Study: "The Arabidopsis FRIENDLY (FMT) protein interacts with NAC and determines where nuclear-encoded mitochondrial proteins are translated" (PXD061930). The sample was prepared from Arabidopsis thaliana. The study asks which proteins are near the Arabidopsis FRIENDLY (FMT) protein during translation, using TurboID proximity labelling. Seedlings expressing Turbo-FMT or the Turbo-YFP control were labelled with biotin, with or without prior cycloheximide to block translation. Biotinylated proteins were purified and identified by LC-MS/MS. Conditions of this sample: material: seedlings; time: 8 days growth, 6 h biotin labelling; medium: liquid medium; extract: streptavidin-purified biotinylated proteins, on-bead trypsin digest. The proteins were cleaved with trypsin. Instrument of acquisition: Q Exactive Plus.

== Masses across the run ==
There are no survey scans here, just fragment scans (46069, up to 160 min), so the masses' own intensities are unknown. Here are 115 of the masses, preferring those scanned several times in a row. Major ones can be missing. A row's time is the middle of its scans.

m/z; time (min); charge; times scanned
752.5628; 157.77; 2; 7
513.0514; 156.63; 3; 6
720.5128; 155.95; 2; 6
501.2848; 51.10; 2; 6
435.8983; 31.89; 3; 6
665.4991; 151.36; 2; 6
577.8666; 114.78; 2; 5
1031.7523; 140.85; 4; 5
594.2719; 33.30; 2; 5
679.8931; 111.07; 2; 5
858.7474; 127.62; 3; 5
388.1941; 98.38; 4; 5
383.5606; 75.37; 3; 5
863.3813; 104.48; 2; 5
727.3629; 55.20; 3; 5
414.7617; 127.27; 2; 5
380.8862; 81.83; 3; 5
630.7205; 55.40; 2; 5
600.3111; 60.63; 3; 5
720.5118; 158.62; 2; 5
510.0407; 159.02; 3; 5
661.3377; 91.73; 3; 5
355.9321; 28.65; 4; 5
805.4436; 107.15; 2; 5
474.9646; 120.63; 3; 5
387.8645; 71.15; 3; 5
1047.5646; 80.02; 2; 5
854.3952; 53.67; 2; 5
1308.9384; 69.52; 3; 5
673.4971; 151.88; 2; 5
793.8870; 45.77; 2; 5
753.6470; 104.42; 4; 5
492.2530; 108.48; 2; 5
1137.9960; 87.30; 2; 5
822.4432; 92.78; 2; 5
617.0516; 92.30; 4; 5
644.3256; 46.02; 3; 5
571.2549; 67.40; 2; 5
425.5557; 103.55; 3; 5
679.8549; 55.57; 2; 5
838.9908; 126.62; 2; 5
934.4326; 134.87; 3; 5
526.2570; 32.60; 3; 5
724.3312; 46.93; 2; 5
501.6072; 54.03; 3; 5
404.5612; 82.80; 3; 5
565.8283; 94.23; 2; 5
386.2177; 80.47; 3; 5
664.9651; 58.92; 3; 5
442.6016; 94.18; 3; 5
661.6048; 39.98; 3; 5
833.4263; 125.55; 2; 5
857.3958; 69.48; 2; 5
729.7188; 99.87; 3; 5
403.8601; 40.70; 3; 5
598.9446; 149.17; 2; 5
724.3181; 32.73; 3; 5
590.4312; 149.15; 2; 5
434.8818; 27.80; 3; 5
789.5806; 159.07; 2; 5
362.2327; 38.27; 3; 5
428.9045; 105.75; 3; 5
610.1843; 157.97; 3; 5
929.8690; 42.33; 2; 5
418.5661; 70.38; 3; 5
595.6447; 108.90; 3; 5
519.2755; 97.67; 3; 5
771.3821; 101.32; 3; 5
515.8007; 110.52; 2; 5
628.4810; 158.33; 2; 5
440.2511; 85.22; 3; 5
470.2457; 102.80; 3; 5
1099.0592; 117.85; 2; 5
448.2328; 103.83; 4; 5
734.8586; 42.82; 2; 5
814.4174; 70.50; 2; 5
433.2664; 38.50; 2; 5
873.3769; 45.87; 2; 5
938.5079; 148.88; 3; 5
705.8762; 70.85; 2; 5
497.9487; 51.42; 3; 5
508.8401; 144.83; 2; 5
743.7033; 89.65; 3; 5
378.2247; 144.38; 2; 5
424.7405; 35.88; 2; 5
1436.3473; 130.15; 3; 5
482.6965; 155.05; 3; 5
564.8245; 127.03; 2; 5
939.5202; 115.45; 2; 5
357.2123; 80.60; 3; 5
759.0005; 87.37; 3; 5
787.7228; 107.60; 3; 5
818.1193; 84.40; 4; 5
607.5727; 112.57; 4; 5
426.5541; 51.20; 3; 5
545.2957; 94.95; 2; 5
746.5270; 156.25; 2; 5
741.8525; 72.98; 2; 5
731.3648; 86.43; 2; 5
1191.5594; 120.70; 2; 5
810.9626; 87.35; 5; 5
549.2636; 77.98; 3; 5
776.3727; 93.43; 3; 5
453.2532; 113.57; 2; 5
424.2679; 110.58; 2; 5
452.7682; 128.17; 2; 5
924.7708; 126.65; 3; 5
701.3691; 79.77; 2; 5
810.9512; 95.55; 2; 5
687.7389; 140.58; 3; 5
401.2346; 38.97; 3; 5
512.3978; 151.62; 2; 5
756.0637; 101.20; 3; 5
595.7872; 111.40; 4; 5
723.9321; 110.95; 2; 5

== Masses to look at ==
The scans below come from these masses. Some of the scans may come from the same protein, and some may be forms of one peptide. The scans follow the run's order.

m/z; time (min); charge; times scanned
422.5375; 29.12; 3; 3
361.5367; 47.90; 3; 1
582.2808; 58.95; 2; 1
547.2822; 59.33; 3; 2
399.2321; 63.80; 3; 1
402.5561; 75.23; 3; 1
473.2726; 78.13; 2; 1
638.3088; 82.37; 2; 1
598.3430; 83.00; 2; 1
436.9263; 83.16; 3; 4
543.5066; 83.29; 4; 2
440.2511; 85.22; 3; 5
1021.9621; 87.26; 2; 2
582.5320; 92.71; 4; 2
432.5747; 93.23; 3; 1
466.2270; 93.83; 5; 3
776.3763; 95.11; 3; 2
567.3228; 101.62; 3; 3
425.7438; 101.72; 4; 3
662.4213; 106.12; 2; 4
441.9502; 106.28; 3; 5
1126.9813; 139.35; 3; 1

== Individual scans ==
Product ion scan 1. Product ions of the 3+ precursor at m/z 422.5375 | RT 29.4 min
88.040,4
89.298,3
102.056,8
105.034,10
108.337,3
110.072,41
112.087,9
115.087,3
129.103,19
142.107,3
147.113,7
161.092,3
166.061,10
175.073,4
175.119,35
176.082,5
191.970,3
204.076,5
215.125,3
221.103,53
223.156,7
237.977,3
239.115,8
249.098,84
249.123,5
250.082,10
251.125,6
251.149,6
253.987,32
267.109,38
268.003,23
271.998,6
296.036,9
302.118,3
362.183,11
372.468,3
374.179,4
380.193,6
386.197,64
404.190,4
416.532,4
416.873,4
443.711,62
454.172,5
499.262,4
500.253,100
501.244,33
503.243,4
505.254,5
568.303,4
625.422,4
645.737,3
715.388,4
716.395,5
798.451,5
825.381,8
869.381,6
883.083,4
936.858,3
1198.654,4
Interpreted peaks: [(175.12, "y1"), (404.19, "y4"), (501.24, "y5"), (251.13, "y5^2+"), (386.20, "y8^2+"), (443.71, "y9^2+"), (500.25, "y10^2+"), (267.11, "b2"), (380.19, "b3"), (869.38, "y9-NH3"), (249.10, "b2-H2O"), (362.18, "b3-H2O"), (374.18, "b7-H2O^2+"), (102.06, "a1"), (239.12, "a2"), (416.53, "precursor-H2O^3+"), (223.16, "int(HL-CO)"), (251.15, "int(HL)"), (88.04, "immonium D"), (110.07, "immonium H"), (112.09, "immonium R-NH3")]
Putative peptide: EHLDGGRPGGDR
P(correct): 99%
Next best: nothing close
Protein: Phragmoplastin DRP1C (DRP1C, Q8LF21) (or a close relative)

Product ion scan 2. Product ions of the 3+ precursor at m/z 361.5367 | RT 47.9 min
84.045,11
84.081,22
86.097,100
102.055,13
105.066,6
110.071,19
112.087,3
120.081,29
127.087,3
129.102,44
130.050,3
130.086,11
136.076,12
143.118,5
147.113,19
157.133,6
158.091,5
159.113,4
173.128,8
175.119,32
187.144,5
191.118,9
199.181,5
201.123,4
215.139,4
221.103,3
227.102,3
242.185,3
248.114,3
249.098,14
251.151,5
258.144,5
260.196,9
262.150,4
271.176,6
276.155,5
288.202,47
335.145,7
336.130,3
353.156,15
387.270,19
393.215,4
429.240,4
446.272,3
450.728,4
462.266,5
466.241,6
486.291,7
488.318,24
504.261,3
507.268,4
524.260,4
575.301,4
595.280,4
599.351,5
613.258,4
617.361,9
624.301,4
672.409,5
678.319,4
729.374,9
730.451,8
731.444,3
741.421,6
Interpreted peaks: [(175.12, "y1"), (288.20, "y2"), (387.27, "y3"), (488.32, "y4"), (617.36, "y5"), (730.45, "y6"), (353.16, "b3"), (466.24, "b4"), (595.28, "b5"), (158.09, "y1-NH3"), (271.18, "y2-NH3"), (599.35, "y5-H2O"), (335.15, "b3-H2O"), (336.13, "b3-NH3"), (678.32, "b6-H2O"), (173.13, "int(TV-CO)"), (201.12, "int(TV)"), (251.15, "int(HL)"), (84.05, "immonium E-H2O"), (86.10, "immonium L/I"), (102.06, "immonium E"), (110.07, "immonium H"), (112.09, "immonium R-NH3")]
Putative peptide: SQHLETVIR
P(correct): 99%
Next best: nothing close
Protein: Phragmoplastin DRP1C (DRP1C, Q8LF21)

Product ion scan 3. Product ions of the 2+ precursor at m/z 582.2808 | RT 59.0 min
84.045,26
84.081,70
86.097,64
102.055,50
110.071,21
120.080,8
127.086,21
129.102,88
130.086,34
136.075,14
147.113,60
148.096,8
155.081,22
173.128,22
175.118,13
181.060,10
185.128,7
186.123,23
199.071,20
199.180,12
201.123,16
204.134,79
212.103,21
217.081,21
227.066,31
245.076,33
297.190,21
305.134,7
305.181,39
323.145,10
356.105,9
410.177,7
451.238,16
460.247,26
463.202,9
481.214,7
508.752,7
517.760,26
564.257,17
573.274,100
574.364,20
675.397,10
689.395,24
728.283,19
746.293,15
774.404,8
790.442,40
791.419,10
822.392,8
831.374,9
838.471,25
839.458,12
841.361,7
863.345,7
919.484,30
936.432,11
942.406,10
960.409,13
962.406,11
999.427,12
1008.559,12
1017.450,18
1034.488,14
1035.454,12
Interpreted peaks: [(147.11, "y1"), (204.13, "y2"), (305.18, "y3"), (574.36, "y5"), (689.40, "y6"), (790.44, "y7"), (919.48, "y8"), (460.25, "y8^2+"), (517.76, "y9^2+"), (245.08, "b2"), (746.29, "b6"), (1017.45, "b9"), (129.10, "y1-H2O"), (130.09, "y1-NH3"), (186.12, "y2-H2O"), (451.24, "y8-H2O^2+"), (508.75, "y9-H2O^2+"), (227.07, "b2-H2O"), (356.11, "b3-H2O"), (728.28, "b6-H2O"), (841.36, "b7-H2O"), (942.41, "b8-H2O"), (999.43, "b9-H2O"), (102.06, "a1"), (217.08, "a2"), (573.27, "precursor-H2O^2+"), (84.05, "immonium E-H2O"), (84.08, "immonium K-NH3"), (86.10, "immonium L/I")]
Putative peptide: EDETDRITGK
P(correct): 99%
Next best: nothing close
Protein: Phragmoplastin DRP1C (DRP1C, Q8LF21) (or a close relative)

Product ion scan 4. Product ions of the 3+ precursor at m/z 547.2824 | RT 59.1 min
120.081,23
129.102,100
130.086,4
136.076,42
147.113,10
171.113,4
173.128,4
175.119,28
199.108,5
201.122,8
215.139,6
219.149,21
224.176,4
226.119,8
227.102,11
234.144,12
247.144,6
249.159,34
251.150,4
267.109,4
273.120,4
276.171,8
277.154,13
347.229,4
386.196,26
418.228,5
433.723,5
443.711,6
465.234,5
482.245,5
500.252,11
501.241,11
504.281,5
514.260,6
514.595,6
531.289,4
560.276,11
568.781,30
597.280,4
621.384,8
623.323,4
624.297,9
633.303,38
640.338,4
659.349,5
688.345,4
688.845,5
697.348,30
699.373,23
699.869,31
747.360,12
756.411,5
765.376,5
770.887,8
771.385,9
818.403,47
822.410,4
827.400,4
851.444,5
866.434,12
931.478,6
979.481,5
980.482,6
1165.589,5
Relative to scan 1, the neutral mass is about 374.23 Da heavier. Recurring here: that scan's y1, y5, y8^2+, y9^2+ and y10^2+.
Interpreted peaks: [(175.12, "y1"), (501.24, "y5"), (771.39, "y8"), (386.20, "y8^2+"), (443.71, "y9^2+"), (500.25, "y10^2+"), (568.78, "y11^2+"), (633.30, "y12^2+"), (697.35, "y13^2+"), (465.23, "y13^3+"), (770.89, "y14^2+"), (514.26, "y14^3+"), (247.14, "b2"), (504.28, "b4"), (273.12, "y2-NH3"), (624.30, "y12-H2O^2+"), (688.35, "y13-H2O^2+"), (623.32, "b5-H2O"), (851.44, "b7-H2O"), (219.15, "a2"), (120.08, "immonium F"), (514.60, "y14^3+ isotope"), (688.85, "y13-H2O^2+ isotope")]
Putative peptide: VFKEHLDGGRPGGDR
P(correct): 99%
Next best: nothing close
Protein: Phragmoplastin DRP1C (DRP1C, Q8LF21)

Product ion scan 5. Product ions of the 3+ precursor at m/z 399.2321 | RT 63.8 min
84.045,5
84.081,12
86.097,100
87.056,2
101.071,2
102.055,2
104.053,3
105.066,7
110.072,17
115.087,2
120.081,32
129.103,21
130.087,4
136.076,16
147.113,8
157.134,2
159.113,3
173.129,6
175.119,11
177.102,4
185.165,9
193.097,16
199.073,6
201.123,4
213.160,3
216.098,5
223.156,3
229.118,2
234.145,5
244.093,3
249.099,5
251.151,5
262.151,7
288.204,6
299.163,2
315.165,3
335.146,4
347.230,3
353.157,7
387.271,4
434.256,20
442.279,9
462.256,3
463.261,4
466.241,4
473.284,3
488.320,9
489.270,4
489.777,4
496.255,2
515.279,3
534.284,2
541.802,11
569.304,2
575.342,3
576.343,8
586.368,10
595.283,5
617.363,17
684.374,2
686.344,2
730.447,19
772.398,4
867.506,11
Relative to scan 2, this peptide measures about 113.09 Da heavier. Shared peaks include scan 2's y1, y2, y3, y4, y5 and y6. Moved by the same mass: that scan's b3 to 466.24 (b4 here).
Interpreted peaks: [(175.12, "y1"), (288.20, "y2"), (387.27, "y3"), (488.32, "y4"), (617.36, "y5"), (730.45, "y6"), (867.51, "y7"), (434.26, "y7^2+"), (541.80, "y9^2+"), (201.12, "b2"), (466.24, "b4"), (489.78, "y8-NH3^2+"), (173.13, "a2"), (185.17, "int(VI-CO)"), (213.16, "int(VI)"), (216.10, "int(SQ)"), (223.16, "int(HL-CO)"), (251.15, "int(HL)"), (335.15, "int(SQH-H2O)"), (353.16, "int(SQH)"), (84.05, "immonium E-H2O"), (86.10, "immonium L/I"), (101.07, "immonium Q"), (102.06, "immonium E"), (110.07, "immonium H")]
Putative peptide: LSQHLETVIR
P(correct): 99%
Next best: nothing close
Protein: Phragmoplastin DRP1C (DRP1C, Q8LF21)

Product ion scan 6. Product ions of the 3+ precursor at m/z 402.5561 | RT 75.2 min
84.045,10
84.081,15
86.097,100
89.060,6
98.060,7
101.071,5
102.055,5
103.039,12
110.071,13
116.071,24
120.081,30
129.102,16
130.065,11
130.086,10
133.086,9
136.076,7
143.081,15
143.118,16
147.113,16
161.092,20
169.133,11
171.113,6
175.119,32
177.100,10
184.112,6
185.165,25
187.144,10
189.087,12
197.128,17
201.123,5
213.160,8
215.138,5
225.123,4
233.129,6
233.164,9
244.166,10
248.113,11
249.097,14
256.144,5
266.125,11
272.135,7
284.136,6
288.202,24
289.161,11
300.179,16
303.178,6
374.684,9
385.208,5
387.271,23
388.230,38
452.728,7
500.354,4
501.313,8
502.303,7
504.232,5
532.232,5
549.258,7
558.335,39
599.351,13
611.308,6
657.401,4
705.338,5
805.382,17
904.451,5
Interpreted peaks: [(175.12, "y1"), (289.16, "y2"), (388.23, "y3"), (501.31, "y4"), (558.34, "y5"), (657.40, "y6"), (266.13, "b2"), (549.26, "b4"), (705.34, "b6"), (272.14, "y2-NH3"), (248.11, "b2-H2O"), (249.10, "b2-NH3"), (532.23, "b4-NH3"), (101.07, "a1"), (84.05, "immonium Q-NH3"), (86.10, "immonium L/I"), (110.07, "immonium H")]
Putative peptide: QHPWVGIVNR
P(correct): 99%
Next best: nothing close
Protein: Phragmoplastin DRP1C (DRP1C, Q8LF21) (or a close relative)

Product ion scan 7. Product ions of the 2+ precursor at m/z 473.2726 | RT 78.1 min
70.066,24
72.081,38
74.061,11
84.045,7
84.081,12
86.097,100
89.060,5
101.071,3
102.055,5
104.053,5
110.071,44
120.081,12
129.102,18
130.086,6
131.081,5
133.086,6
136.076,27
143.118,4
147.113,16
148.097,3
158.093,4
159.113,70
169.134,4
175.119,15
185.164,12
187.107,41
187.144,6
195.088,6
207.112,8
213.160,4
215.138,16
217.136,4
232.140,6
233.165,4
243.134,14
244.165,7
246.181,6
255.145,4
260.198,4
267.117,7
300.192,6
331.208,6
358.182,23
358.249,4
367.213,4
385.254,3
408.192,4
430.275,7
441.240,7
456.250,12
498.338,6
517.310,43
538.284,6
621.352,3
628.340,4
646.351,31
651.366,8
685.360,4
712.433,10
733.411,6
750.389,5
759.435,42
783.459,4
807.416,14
Interpreted peaks: [(175.12, "y1"), (232.14, "y2"), (331.21, "y3"), (430.28, "y4"), (517.31, "y5"), (646.35, "y6"), (759.44, "y7"), (187.11, "b2"), (300.19, "b3"), (158.09, "y1-NH3"), (628.34, "y6-H2O"), (159.11, "a2"), (185.16, "int(VL-CO)"), (213.16, "int(VL)"), (215.14, "int(LE-CO)"), (243.13, "int(LE)"), (72.08, "immonium V"), (84.05, "immonium E-H2O"), (86.10, "immonium L/I"), (102.06, "immonium E")]
Putative peptide: SVLESVVGR
P(correct): 99%
Next best: nothing close
Protein: Phragmoplastin DRP1C (DRP1C, Q8LF21)

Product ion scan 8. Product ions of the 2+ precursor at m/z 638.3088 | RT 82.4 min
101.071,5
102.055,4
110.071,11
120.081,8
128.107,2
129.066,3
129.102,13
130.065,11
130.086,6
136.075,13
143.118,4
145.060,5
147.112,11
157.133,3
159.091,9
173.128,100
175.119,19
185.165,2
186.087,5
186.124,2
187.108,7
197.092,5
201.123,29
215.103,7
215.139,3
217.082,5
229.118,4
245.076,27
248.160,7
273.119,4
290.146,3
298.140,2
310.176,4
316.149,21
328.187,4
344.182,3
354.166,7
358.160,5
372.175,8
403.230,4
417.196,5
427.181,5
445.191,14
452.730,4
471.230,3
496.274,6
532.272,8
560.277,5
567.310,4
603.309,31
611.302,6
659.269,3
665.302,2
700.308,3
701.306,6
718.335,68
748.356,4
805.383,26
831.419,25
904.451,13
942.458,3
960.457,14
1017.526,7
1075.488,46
Interpreted peaks: [(175.12, "y1"), (290.15, "y2"), (403.23, "y3"), (532.27, "y4"), (603.31, "y5"), (718.34, "y6"), (831.42, "y7"), (960.46, "y8"), (1075.49, "y9"), (201.12, "b2"), (316.15, "b3"), (445.19, "b4"), (273.12, "y2-NH3"), (701.31, "y6-NH3"), (942.46, "y8-H2O"), (298.14, "b3-H2O"), (427.18, "b4-H2O"), (173.13, "a2"), (417.20, "a4"), (217.08, "int(DE-CO)"), (229.12, "int(ID)"), (245.08, "int(DE)"), (358.16, "int(IDE)"), (102.06, "immonium E")]
Putative peptide: SIDEIN(deam)AELDR
P(correct): 99%
Next best: nothing close
Protein: Phragmoplastin DRP1C (DRP1C, Q8LF21)

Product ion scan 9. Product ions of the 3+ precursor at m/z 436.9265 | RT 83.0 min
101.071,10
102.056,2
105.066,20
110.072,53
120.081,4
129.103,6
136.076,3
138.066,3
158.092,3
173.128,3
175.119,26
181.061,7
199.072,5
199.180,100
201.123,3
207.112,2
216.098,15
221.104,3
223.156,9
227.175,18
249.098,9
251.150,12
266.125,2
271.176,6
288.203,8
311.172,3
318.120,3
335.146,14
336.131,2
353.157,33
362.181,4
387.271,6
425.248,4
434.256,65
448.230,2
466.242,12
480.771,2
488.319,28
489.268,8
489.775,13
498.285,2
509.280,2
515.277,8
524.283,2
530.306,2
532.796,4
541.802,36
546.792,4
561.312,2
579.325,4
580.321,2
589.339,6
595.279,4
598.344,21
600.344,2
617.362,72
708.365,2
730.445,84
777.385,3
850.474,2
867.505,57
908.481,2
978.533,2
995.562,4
Relative to scan 5, this peptide measures about 113.08 Da heavier. Recurring here: that scan's y2, y3, y4, y5, y6, y7, y7^2+ and y9^2+. Shifted by that mass: that scan's b4 to 579.33 (b5 here).
Interpreted peaks: [(175.12, "y1"), (288.20, "y2"), (387.27, "y3"), (488.32, "y4"), (617.36, "y5"), (730.45, "y6"), (867.51, "y7"), (434.26, "y7^2+"), (995.56, "y8"), (498.29, "y8^2+"), (541.80, "y9^2+"), (598.34, "y10^2+"), (227.18, "b2"), (579.33, "b5"), (158.09, "y1-NH3"), (271.18, "y2-NH3"), (850.47, "y7-NH3"), (425.25, "y7-H2O^2+"), (978.53, "y8-NH3"), (489.78, "y8-NH3^2+"), (532.80, "y9-H2O^2+"), (589.34, "y10-H2O^2+"), (561.31, "b5-H2O"), (199.18, "a2"), (173.13, "int(LS-CO)"), (201.12, "int(LS)"), (216.10, "int(SQ)"), (223.16, "int(HL-CO)"), (251.15, "int(HL)"), (266.13, "int(QH)"), (335.15, "int(SQH-H2O)"), (353.16, "int(SQH)"), (466.24, "int(LSQH)"), (101.07, "immonium Q"), (102.06, "immonium E"), (110.07, "immonium H")]
Putative peptide: LLSQHLETVIR
P(correct): 99%
Next best: nothing close
Protein: Phragmoplastin DRP1C (DRP1C, Q8LF21)

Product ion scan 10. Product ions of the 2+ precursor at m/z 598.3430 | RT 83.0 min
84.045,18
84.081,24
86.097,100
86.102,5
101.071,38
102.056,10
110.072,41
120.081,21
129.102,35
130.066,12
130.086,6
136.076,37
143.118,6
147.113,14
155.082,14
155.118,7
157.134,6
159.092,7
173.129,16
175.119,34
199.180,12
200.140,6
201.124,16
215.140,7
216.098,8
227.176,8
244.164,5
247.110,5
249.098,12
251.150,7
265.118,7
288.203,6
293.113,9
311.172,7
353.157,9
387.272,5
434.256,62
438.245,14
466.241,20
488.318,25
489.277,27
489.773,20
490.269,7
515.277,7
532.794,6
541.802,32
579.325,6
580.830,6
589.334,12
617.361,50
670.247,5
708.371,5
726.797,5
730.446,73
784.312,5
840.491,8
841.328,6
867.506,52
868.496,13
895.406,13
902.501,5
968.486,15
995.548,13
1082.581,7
The same neutral mass as scan 5, in a different charge state, but 19 min later. Shared peaks include scan 5's y2, y3, y4, y5, y6, y7, y7^2+ and y9^2+.
Interpreted peaks: [(175.12, "y1"), (288.20, "y2"), (387.27, "y3"), (488.32, "y4"), (617.36, "y5"), (730.45, "y6"), (867.51, "y7"), (434.26, "y7^2+"), (541.80, "y9^2+"), (201.12, "b2"), (466.24, "b4"), (579.33, "b5"), (708.37, "b6"), (489.28, "y8-H2O^2+"), (489.77, "y8-NH3^2+"), (532.79, "y9-H2O^2+"), (311.17, "b3-H2O"), (173.13, "a2"), (438.25, "a4"), (589.33, "precursor-H2O^2+"), (216.10, "int(SQ)"), (251.15, "int(HL)"), (353.16, "int(SQH)"), (84.05, "immonium E-H2O"), (86.10, "immonium L/I"), (101.07, "immonium Q"), (102.06, "immonium E"), (110.07, "immonium H")]
Putative peptide: LSQHLETVIR
P(correct): 99%
Next best: nothing close
Protein: Phragmoplastin DRP1C (DRP1C, Q8LF21)

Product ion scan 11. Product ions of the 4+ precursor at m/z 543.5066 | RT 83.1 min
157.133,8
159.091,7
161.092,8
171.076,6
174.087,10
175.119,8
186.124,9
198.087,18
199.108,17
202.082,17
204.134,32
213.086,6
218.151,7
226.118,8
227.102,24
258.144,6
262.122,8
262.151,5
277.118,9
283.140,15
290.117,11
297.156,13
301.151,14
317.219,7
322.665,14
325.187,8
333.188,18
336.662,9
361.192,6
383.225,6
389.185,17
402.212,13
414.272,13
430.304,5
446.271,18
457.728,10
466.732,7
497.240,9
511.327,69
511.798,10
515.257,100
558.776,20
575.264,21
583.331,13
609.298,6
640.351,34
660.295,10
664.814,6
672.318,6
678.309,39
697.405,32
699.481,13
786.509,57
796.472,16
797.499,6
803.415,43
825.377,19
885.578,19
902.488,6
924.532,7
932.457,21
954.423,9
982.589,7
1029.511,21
Interpreted peaks: [(175.12, "y1"), (262.15, "y2"), (333.19, "y3"), (446.27, "y4"), (583.33, "y5"), (640.35, "y6"), (803.42, "y7"), (402.21, "y7^2+"), (932.46, "y8"), (466.73, "y8^2+"), (1029.51, "y9"), (515.26, "y9^2+"), (558.78, "y10^2+"), (609.30, "y11^2+"), (258.14, "b2"), (678.31, "b5"), (825.38, "b6"), (954.42, "b7"), (457.73, "y8-H2O^2+"), (664.81, "y12-H2O^2+"), (497.24, "b4-H2O"), (660.30, "b5-H2O"), (199.11, "int(PE-CO)"), (227.10, "int(PE)"), (277.12, "int(FE)")]
Putative peptide: KEQEYFETSPEYGHLASR
P(correct): 99%
Next best: nothing close
Protein: Phragmoplastin DRP1C (DRP1C, Q8LF21)

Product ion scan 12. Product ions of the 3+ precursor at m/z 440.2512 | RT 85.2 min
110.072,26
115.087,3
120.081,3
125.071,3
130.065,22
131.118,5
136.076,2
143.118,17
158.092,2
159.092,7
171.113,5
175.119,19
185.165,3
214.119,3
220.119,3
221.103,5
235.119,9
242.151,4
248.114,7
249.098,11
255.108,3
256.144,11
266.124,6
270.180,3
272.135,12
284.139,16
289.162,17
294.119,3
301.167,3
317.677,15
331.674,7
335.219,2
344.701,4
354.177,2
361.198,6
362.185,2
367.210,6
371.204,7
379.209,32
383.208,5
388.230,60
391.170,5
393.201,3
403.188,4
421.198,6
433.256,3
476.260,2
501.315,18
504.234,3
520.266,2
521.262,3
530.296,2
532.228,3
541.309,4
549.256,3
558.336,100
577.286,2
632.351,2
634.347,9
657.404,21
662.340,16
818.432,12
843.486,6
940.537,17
Compared with scan 6, the neutral mass is about 113.09 Da heavier. Recurring here: that scan's y1, y2, y3, y4, y5 and y6. Shifted by that mass: that scan's b2 to 379.21 (b3 here), b4 to 662.34 (b5 here), b6 to 818.43 (b7 here).
Interpreted peaks: [(175.12, "y1"), (289.16, "y2"), (388.23, "y3"), (501.32, "y4"), (558.34, "y5"), (657.40, "y6"), (843.49, "y7"), (940.54, "y8"), (242.15, "b2"), (379.21, "b3"), (476.26, "b4"), (662.34, "b5"), (331.67, "b5^2+"), (818.43, "b7"), (158.09, "y1-NH3"), (272.14, "y2-NH3"), (371.20, "y3-NH3"), (541.31, "y5-NH3"), (361.20, "b3-H2O"), (362.19, "b3-NH3"), (634.35, "a5"), (143.12, "int(GI-CO)"), (171.11, "int(GI)"), (214.12, "int(VN)"), (235.12, "int(HP)"), (256.14, "int(PW-CO)"), (266.12, "int(QH)"), (270.18, "int(VGI)"), (284.14, "int(PW)"), (383.21, "int(PWV)"), (421.20, "int(HPW)"), (520.27, "int(HPWV)"), (549.26, "int(QHPW)"), (110.07, "immonium H"), (159.09, "immonium W")]
Putative peptide: LQHPWVGIVNR
P(correct): 99%
Next best: nothing close
Protein: Phragmoplastin DRP1C (DRP1C, Q8LF21) (or a close relative)

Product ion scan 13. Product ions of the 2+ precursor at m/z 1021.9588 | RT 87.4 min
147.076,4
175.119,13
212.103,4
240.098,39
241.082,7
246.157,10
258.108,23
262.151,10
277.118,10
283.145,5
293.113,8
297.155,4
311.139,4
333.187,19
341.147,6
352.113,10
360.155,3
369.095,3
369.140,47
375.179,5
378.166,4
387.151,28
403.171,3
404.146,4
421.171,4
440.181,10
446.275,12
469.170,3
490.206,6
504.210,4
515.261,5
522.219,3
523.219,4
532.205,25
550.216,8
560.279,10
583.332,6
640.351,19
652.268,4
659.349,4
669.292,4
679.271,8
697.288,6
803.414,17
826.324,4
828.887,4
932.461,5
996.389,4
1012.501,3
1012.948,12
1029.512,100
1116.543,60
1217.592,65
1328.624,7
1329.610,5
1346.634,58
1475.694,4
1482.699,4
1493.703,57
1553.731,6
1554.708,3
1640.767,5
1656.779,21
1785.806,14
Compared with scan 11, this peptide measures about 128.09 Da lighter. Shared peaks include scan 11's y3, y4, y5, y6, y7, y8, y9 and y9^2+. Moved by the same mass: scan 11's b5 to 550.22 (b4 here), b6 to 697.29 (b5 here), b7 to 826.32 (b6 here).
Interpreted peaks: [(175.12, "y1"), (262.15, "y2"), (333.19, "y3"), (446.28, "y4"), (583.33, "y5"), (640.35, "y6"), (803.41, "y7"), (932.46, "y8"), (1029.51, "y9"), (515.26, "y9^2+"), (1116.54, "y10"), (1217.59, "y11"), (1346.63, "y12"), (1493.70, "y13"), (1656.78, "y14"), (828.89, "y14^2+"), (1785.81, "y15"), (258.11, "b2"), (387.15, "b3"), (550.22, "b4"), (697.29, "b5"), (826.32, "b6"), (1328.62, "y12-H2O"), (1329.61, "y12-NH3"), (1475.69, "y13-H2O"), (240.10, "b2-H2O"), (241.08, "b2-NH3"), (369.14, "b3-H2O"), (532.21, "b4-H2O"), (679.27, "b5-H2O"), (996.39, "b8-H2O"), (522.22, "a4"), (669.29, "a5"), (1012.95, "precursor-H2O^2+"), (277.12, "int(FE)"), (283.15, "int(YF-CO)"), (293.11, "int(EY)"), (311.14, "int(YF)"), (360.16, "int(FET-H2O)"), (378.17, "int(FET)"), (421.17, "int(QEY)"), (440.18, "int(EYF)")]
Putative peptide: EQEYFETSPEYGHLASR
P(correct): 99%
Next best: nothing close
Protein: Phragmoplastin DRP1C (DRP1C, Q8LF21)

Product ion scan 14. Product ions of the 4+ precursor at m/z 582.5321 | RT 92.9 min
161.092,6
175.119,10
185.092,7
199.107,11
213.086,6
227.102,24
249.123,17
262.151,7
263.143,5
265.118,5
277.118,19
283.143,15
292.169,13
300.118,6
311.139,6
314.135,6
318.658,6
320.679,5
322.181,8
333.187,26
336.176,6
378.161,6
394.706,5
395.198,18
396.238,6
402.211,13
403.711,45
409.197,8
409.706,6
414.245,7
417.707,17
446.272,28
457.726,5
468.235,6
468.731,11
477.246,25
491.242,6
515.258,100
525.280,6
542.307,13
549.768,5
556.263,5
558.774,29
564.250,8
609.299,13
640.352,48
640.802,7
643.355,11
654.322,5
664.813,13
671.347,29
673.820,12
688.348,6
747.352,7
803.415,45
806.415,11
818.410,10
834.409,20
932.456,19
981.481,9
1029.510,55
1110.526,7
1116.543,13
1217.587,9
Relative to scan 11, the neutral mass is about 156.10 Da heavier. Shared peaks include that scan's y6, y7, y7^2+, y8, y9, y9^2+, y10^2+ and y11^2+. Shifted by that mass: that scan's b2 to 414.25 (b3 here), b5 to 834.41 (b6 here), b6 to 981.48 (b7 here), b7 to 1110.53 (b8 here).
Interpreted peaks: [(175.12, "y1"), (262.15, "y2"), (333.19, "y3"), (446.27, "y4"), (292.17, "y5^2+"), (640.35, "y6"), (320.68, "y6^2+"), (803.42, "y7"), (402.21, "y7^2+"), (932.46, "y8"), (1029.51, "y9"), (515.26, "y9^2+"), (1116.54, "y10"), (558.77, "y10^2+"), (1217.59, "y11"), (609.30, "y11^2+"), (673.82, "y12^2+"), (747.35, "y13^2+"), (414.25, "b3"), (542.31, "b4"), (671.35, "b5"), (336.18, "b5^2+"), (834.41, "b6"), (417.71, "b6^2+"), (981.48, "b7"), (491.24, "b7^2+"), (1110.53, "b8"), (457.73, "y8-H2O^2+"), (549.77, "y10-H2O^2+"), (664.81, "y12-H2O^2+"), (396.24, "b3-H2O"), (525.28, "b4-NH3"), (263.14, "b4-NH3^2+"), (654.32, "b5-NH3"), (409.20, "b6-NH3^2+"), (640.80, "b10-H2O^2+"), (643.36, "a5"), (806.42, "a6"), (185.09, "int(SP)"), (199.11, "int(PE-CO)"), (227.10, "int(PE)"), (249.12, "int(FE-CO)"), (277.12, "int(FE)"), (283.14, "int(YF-CO)"), (311.14, "int(YF)"), (314.14, "int(SPE)")]
Putative peptide: RKEQEYFETSPEYGHLASR
P(correct): 99%
Next best: nothing close
Protein: Phragmoplastin DRP1C (DRP1C, Q8LF21)

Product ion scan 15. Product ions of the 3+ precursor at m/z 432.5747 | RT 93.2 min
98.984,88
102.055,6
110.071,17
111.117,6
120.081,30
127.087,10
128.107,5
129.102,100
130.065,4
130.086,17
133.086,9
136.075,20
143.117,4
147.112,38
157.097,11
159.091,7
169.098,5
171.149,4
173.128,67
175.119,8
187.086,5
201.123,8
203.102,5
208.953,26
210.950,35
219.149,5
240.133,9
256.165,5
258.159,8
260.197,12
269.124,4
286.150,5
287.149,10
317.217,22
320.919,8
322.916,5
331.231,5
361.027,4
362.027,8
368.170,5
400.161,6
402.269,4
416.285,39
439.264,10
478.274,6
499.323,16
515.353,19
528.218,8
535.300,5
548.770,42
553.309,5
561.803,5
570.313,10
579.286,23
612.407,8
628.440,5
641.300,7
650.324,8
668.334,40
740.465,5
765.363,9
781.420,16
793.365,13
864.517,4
Interpreted peaks: [(147.11, "y1"), (260.20, "y2"), (331.23, "y3"), (402.27, "y4"), (499.32, "y5"), (612.41, "y6"), (740.47, "y7"), (439.26, "y8^2+"), (570.31, "y10^2+"), (157.10, "b2"), (130.09, "y1-NH3"), (561.80, "y10-NH3^2+"), (129.10, "a2"), (240.13, "int(PAA)"), (256.17, "int(AAL)"), (400.16, "int(FDH)"), (528.22, "int(FDHQ)"), (110.07, "immonium H"), (120.08, "immonium F")]
Putative peptide: GVFDHQLPAALK
P(correct): 99%
Next best: nothing close
Protein: Phragmoplastin DRP1C (DRP1C, Q8LF21)

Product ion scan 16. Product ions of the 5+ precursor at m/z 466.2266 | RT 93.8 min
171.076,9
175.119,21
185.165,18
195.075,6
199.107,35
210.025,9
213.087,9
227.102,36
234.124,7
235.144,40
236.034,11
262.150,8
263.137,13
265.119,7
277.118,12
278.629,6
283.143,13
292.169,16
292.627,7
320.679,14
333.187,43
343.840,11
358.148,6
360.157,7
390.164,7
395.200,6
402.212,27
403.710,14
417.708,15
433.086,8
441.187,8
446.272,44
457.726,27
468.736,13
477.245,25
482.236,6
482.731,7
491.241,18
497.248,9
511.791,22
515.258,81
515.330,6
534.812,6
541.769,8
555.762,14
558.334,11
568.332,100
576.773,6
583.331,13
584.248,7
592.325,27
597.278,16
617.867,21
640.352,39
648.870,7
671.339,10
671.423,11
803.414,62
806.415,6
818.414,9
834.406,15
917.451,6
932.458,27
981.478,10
Same neutral mass as scan 14, at another charge. Shared peaks include scan 14's y4, y5^2+, y6, y6^2+, y7, y7^2+, y8 and y9^2+.
Interpreted peaks: [(175.12, "y1"), (262.15, "y2"), (333.19, "y3"), (446.27, "y4"), (583.33, "y5"), (292.17, "y5^2+"), (640.35, "y6"), (320.68, "y6^2+"), (803.41, "y7"), (402.21, "y7^2+"), (932.46, "y8"), (515.26, "y9^2+"), (343.84, "y9^3+"), (834.41, "b6"), (417.71, "b6^2+"), (981.48, "b7"), (491.24, "b7^2+"), (555.76, "b8^2+"), (457.73, "y8-H2O^2+"), (482.24, "b7-H2O^2+"), (482.73, "b7-NH3^2+"), (597.28, "b9-H2O^2+"), (806.42, "a6"), (199.11, "int(PE-CO)"), (227.10, "int(PE)"), (277.12, "int(FE)"), (358.15, "int(YGH)"), (390.16, "int(PEY)"), (584.25, "int(PEYGH)")]
Putative peptide: RKEQEYFETSPEYGHLASR
P(correct): 99%
Next best: nothing close
Protein: Phragmoplastin DRP1C (DRP1C, Q8LF21)

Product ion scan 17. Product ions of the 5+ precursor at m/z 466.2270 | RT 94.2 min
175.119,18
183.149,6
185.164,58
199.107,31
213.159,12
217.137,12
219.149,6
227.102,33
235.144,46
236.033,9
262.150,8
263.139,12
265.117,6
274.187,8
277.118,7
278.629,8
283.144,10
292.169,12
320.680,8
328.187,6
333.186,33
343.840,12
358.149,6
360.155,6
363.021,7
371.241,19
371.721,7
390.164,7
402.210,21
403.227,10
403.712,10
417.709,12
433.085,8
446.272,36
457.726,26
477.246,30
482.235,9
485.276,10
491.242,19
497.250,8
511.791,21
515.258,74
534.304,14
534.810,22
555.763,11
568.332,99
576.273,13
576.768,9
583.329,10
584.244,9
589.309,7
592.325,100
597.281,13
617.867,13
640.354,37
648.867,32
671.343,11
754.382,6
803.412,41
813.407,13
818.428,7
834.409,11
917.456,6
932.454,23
Same neutral mass as scan 14, at another charge. The peaks in common include scan 14's y4, y5^2+, y6, y6^2+, y7, y7^2+, y8 and y9^2+.
Interpreted peaks: [(175.12, "y1"), (262.15, "y2"), (333.19, "y3"), (446.27, "y4"), (583.33, "y5"), (292.17, "y5^2+"), (640.35, "y6"), (320.68, "y6^2+"), (803.41, "y7"), (402.21, "y7^2+"), (932.45, "y8"), (515.26, "y9^2+"), (343.84, "y9^3+"), (671.34, "b5"), (834.41, "b6"), (417.71, "b6^2+"), (491.24, "b7^2+"), (555.76, "b8^2+"), (457.73, "y8-H2O^2+"), (263.14, "b4-NH3^2+"), (482.24, "b7-H2O^2+"), (597.28, "b9-H2O^2+"), (358.15, "int(YGH)"), (390.16, "int(PEY)"), (584.24, "int(PEYGH)")]
Putative peptide: RKEQEYFETSPEYGHLASR
P(correct): 99%
Next best: nothing close
Protein: Phragmoplastin DRP1C (DRP1C, Q8LF21)

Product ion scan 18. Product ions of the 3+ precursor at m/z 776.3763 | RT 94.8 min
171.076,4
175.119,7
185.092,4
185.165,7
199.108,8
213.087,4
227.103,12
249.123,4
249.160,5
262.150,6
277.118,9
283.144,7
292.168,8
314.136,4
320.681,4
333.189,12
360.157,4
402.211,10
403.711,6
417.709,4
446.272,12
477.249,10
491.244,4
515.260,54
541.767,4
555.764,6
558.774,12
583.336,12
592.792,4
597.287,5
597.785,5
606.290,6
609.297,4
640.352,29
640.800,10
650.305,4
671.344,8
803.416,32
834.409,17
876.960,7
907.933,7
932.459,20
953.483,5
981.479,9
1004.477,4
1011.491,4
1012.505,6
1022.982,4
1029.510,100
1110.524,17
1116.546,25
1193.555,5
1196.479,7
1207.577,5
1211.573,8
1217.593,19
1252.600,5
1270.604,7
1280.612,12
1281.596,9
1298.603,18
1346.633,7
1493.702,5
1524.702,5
Same neutral mass as scan 14, at another charge, but 2 min later. The peaks in common include scan 14's y7^2+, y8, y9, y9^2+, y10, y10^2+, y11 and y11^2+.
Interpreted peaks: [(175.12, "y1"), (262.15, "y2"), (333.19, "y3"), (446.27, "y4"), (583.34, "y5"), (292.17, "y5^2+"), (640.35, "y6"), (320.68, "y6^2+"), (803.42, "y7"), (402.21, "y7^2+"), (932.46, "y8"), (1029.51, "y9"), (515.26, "y9^2+"), (1116.55, "y10"), (558.77, "y10^2+"), (1217.59, "y11"), (609.30, "y11^2+"), (1346.63, "y12"), (1493.70, "y13"), (671.34, "b5"), (834.41, "b6"), (417.71, "b6^2+"), (981.48, "b7"), (491.24, "b7^2+"), (1110.52, "b8"), (555.76, "b8^2+"), (1211.57, "b9"), (606.29, "b9^2+"), (1298.60, "b10"), (1524.70, "b12"), (1011.49, "y9-H2O"), (1193.56, "b9-H2O"), (597.29, "b9-H2O^2+"), (640.80, "b10-H2O^2+"), (953.48, "a7"), (1270.60, "a10"), (185.09, "int(SP)"), (199.11, "int(PE-CO)"), (227.10, "int(PE)"), (249.12, "int(FE-CO)"), (277.12, "int(FE)"), (314.14, "int(SPE)"), (597.79, "b9-H2O^2+ isotope")]
Putative peptide: RKEQEYFETSPEYGHLASR
P(correct): 99%
Next best: nothing close
Protein: Phragmoplastin DRP1C (DRP1C, Q8LF21)

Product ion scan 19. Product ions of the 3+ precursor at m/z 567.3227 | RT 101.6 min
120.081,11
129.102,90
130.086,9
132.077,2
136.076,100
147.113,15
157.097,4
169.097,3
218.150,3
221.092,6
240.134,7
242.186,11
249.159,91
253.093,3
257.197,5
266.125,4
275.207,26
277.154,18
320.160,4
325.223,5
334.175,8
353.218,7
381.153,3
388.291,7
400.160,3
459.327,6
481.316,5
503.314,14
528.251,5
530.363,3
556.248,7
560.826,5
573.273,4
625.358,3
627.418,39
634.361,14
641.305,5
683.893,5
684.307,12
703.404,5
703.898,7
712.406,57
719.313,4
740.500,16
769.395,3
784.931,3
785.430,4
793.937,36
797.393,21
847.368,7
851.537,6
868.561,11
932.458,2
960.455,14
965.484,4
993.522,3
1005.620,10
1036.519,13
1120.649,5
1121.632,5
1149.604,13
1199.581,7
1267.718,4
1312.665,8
Interpreted peaks: [(147.11, "y1"), (275.21, "y2"), (388.29, "y3"), (459.33, "y4"), (530.36, "y5"), (627.42, "y6"), (740.50, "y7"), (868.56, "y8"), (1005.62, "y9"), (503.31, "y9^2+"), (1120.65, "y10"), (560.83, "y10^2+"), (1267.72, "y11"), (634.36, "y11^2+"), (683.89, "y12^2+"), (712.41, "y13^2+"), (793.94, "y14^2+"), (277.15, "b2"), (334.18, "b3"), (960.46, "b8"), (1312.67, "b12"), (129.10, "y1-H2O"), (130.09, "y1-NH3"), (257.20, "y2-H2O"), (851.54, "y8-NH3"), (625.36, "y11-H2O^2+"), (703.40, "y13-H2O^2+"), (703.90, "y13-NH3^2+"), (784.93, "y14-H2O^2+"), (785.43, "y14-NH3^2+"), (249.16, "a2"), (932.46, "a8"), (157.10, "int(GV)"), (169.10, "int(PA)"), (221.09, "int(YG)"), (240.13, "int(PAA)"), (242.19, "int(LK)"), (253.09, "int(DH)"), (266.13, "int(HQ)"), (320.16, "int(YGV)"), (353.22, "int(LPAA)"), (381.15, "int(DHQ)"), (400.16, "int(FDH)"), (481.32, "int(PAALK)"), (120.08, "immonium F"), (136.08, "immonium Y")]
Putative peptide: IYGVFDHQLPAALKK
P(correct): 99%
Next best: nothing close
Protein: Phragmoplastin DRP1C (DRP1C, Q8LF21)

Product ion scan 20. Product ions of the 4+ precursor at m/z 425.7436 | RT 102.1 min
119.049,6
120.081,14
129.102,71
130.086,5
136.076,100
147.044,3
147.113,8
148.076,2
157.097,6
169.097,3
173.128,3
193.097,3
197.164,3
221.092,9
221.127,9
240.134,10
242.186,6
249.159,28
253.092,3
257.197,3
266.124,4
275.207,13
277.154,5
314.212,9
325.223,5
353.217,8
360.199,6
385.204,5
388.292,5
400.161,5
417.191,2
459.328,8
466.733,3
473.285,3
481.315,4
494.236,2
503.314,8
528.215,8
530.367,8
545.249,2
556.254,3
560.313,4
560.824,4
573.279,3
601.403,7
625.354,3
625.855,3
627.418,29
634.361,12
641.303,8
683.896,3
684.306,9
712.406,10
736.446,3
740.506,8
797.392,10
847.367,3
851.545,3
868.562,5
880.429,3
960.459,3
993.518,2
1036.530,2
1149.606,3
Same neutral mass as scan 19, in a different charge state and at about the same time. Shared peaks include scan 19's y6, y7, y8, y9^2+, y10^2+, y11^2+, y12^2+ and y13^2+.
Interpreted peaks: [(147.11, "y1"), (275.21, "y2"), (388.29, "y3"), (459.33, "y4"), (530.37, "y5"), (627.42, "y6"), (314.21, "y6^2+"), (740.51, "y7"), (868.56, "y8"), (503.31, "y9^2+"), (560.82, "y10^2+"), (634.36, "y11^2+"), (683.90, "y12^2+"), (712.41, "y13^2+"), (277.15, "b2"), (960.46, "b8"), (129.10, "y1-H2O"), (130.09, "y1-NH3"), (257.20, "y2-H2O"), (625.35, "y11-H2O^2+"), (249.16, "a2"), (157.10, "int(GV)"), (169.10, "int(PA)"), (193.10, "int(YG-CO)"), (221.09, "int(YG)"), (240.13, "int(PAA)"), (242.19, "int(LK)"), (253.09, "int(DH)"), (266.12, "int(HQ)"), (353.22, "int(LPAA)"), (400.16, "int(FDH)"), (481.32, "int(PAALK)"), (494.24, "int(DHQL)"), (120.08, "immonium F"), (136.08, "immonium Y"), (625.86, "y11-H2O^2+ isotope")]
Putative peptide: IYGVFDHQLPAALKK
P(correct): 99%
Next best: nothing close
Protein: Phragmoplastin DRP1C (DRP1C, Q8LF21)

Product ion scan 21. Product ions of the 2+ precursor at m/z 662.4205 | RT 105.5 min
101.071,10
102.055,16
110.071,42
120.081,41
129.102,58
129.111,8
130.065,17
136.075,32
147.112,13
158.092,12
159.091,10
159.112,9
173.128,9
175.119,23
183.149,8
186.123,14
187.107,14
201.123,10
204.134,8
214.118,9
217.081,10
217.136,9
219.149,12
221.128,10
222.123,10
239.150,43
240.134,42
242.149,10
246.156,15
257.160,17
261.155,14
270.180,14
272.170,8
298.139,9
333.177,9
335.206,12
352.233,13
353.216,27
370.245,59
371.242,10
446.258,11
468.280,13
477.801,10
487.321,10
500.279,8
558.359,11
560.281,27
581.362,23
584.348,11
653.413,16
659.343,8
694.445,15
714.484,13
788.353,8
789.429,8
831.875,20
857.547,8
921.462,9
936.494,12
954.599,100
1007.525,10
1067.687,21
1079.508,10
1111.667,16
Interpreted peaks: [(147.11, "y1"), (261.16, "y2"), (487.32, "y4"), (558.36, "y5"), (857.55, "y8"), (954.60, "y9"), (477.80, "y9^2+"), (1067.69, "y10"), (257.16, "b2"), (370.25, "b3"), (129.10, "y1-H2O"), (239.15, "b2-H2O"), (240.13, "b2-NH3"), (352.23, "b3-H2O"), (353.22, "b3-NH3"), (101.07, "a1"), (653.41, "precursor-H2O^2+"), (468.28, "int(PSIVA)"), (581.36, "int(PSIVAL)")]
Putative peptide: QKIPSIVALINK
P(correct): 99%
Next best: nothing close
Protein: Phragmoplastin DRP1C (DRP1C, Q8LF21)

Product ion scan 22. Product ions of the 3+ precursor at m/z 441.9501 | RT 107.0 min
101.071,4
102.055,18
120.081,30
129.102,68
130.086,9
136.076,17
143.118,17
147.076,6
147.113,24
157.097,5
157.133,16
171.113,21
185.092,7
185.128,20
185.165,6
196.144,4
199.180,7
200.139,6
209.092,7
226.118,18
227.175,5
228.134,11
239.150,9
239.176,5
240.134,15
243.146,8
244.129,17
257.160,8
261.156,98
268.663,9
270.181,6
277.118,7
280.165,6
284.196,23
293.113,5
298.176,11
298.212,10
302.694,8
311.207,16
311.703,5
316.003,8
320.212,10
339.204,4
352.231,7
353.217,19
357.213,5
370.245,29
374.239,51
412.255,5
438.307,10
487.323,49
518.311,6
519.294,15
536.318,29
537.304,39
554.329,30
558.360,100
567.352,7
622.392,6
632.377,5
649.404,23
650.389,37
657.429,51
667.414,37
Same neutral mass as scan 21, at another charge, but 2 min later. Recurring here: scan 21's b2, b3, y1, y2, y4 and y5.
Interpreted peaks: [(147.11, "y1"), (261.16, "y2"), (374.24, "y3"), (487.32, "y4"), (558.36, "y5"), (657.43, "y6"), (257.16, "b2"), (370.25, "b3"), (554.33, "b5"), (667.41, "b6"), (129.10, "y1-H2O"), (130.09, "y1-NH3"), (243.15, "y2-H2O"), (244.13, "y2-NH3"), (357.21, "y3-NH3"), (239.15, "b2-H2O"), (240.13, "b2-NH3"), (120.08, "b2-H2O^2+"), (352.23, "b3-H2O"), (353.22, "b3-NH3"), (536.32, "b5-H2O"), (537.30, "b5-NH3"), (268.66, "b5-H2O^2+"), (649.40, "b6-H2O"), (650.39, "b6-NH3"), (101.07, "a1"), (143.12, "int(VA-CO)"), (157.10, "int(PS-CO)"), (157.13, "int(AL-CO)"), (171.11, "int(VA)"), (185.09, "int(PS)"), (185.13, "int(AL)"), (199.18, "int(LI-CO)"), (200.14, "int(IN-CO)"), (227.18, "int(LI)"), (228.13, "int(IN)"), (280.17, "int(IPS-H2O)"), (284.20, "int(IVA)"), (298.18, "int(IPS)"), (298.21, "int(ALI)"), (412.26, "int(ALIN)")]
Putative peptide: QKIPSIVALINK
P(correct): 99%
Next best: nothing close
Protein: Phragmoplastin DRP1C (DRP1C, Q8LF21)

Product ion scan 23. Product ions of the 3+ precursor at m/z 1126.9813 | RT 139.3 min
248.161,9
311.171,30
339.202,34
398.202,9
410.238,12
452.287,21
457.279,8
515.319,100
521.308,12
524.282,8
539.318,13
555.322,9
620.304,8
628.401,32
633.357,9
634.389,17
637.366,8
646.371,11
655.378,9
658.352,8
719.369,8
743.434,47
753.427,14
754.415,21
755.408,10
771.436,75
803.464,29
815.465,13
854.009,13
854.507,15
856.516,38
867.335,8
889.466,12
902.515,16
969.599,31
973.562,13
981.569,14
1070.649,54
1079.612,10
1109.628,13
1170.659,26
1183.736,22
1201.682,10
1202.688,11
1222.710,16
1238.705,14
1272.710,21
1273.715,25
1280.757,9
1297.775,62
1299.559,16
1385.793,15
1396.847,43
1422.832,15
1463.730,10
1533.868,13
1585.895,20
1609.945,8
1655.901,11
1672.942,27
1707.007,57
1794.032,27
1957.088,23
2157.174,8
Interpreted peaks: [(248.16, "y2"), (515.32, "y5"), (628.40, "y6"), (743.43, "y7"), (856.52, "y8"), (969.60, "y9"), (1070.65, "y10"), (1183.74, "y11"), (1297.78, "y12"), (1396.85, "y13"), (1609.95, "y15"), (1707.01, "y16"), (854.01, "y16^2+"), (1794.03, "y17"), (1957.09, "y18"), (457.28, "b4"), (658.35, "b6"), (771.44, "b7"), (981.57, "b9"), (1109.63, "b10"), (555.32, "b10^2+"), (1222.71, "b11"), (655.38, "b12^2+"), (1422.83, "b13"), (1585.90, "b14"), (1672.94, "b15"), (1280.76, "y12-NH3"), (753.43, "b7-H2O"), (754.42, "b7-NH3"), (646.37, "b12-H2O^2+"), (1655.90, "b15-NH3"), (311.17, "int(PNV)"), (339.20, "int(PIQ)"), (398.20, "int(SPNV)"), (410.24, "int(PNVV)"), (452.29, "int(IPIQ)"), (524.28, "int(PNVVN)"), (539.32, "int(PIQLS)"), (637.37, "int(PNVVNL)"), (854.51, "y16^2+ isotope")]
Putative peptide: SKQISNIPIQLSIYSPNVVNLTLIDLPGLTK
P(correct): 99%
Next best: nothing close
Protein: Phragmoplastin DRP1C (DRP1C, Q8LF21)

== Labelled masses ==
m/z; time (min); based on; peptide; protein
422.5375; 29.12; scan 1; EHLDGGRPGGDR; DRP1C (or a close relative)
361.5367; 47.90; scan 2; SQHLETVIR; DRP1C
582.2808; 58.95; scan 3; EDETDRITGK; DRP1C (or a close relative)
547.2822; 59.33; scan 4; VFKEHLDGGRPGGDR; DRP1C
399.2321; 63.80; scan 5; LSQHLETVIR; DRP1C
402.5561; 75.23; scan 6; QHPWVGIVNR; DRP1C (or a close relative)
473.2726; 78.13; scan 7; SVLESVVGR; DRP1C
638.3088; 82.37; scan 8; SIDEIN(deam)AELDR; DRP1C
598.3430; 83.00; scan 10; LSQHLETVIR; DRP1C
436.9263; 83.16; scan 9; LLSQHLETVIR; DRP1C
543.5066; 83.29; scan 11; KEQEYFETSPEYGHLASR; DRP1C
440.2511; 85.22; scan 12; LQHPWVGIVNR; DRP1C (or a close relative)
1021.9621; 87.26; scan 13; EQEYFETSPEYGHLASR; DRP1C
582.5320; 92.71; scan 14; RKEQEYFETSPEYGHLASR; DRP1C
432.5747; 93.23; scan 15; GVFDHQLPAALK; DRP1C
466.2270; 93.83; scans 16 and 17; RKEQEYFETSPEYGHLASR; DRP1C
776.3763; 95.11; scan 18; RKEQEYFETSPEYGHLASR; DRP1C
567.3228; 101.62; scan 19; IYGVFDHQLPAALKK; DRP1C
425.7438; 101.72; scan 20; IYGVFDHQLPAALKK; DRP1C
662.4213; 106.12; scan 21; QKIPSIVALINK; DRP1C
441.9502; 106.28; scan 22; QKIPSIVALINK; DRP1C
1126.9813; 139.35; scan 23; SKQISNIPIQLSIYSPNVVNLTLIDLPGLTK; DRP1C

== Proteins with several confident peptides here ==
- Scans 1, 2, 3, 4, 5, 6, 7, 8, 9, 10, 11, 12, 13, 14, 15, 16, 17, 18, 19, 20, 21, 22 and 23: 17 peptides of Phragmoplastin DRP1C (DRP1C, Q8LF21). These scans cover residues 50-58, 109-149, 234-244, 260-278, 287-320 and 346-375 of its 614 residues. 4 of the peptides could also come from a close relative.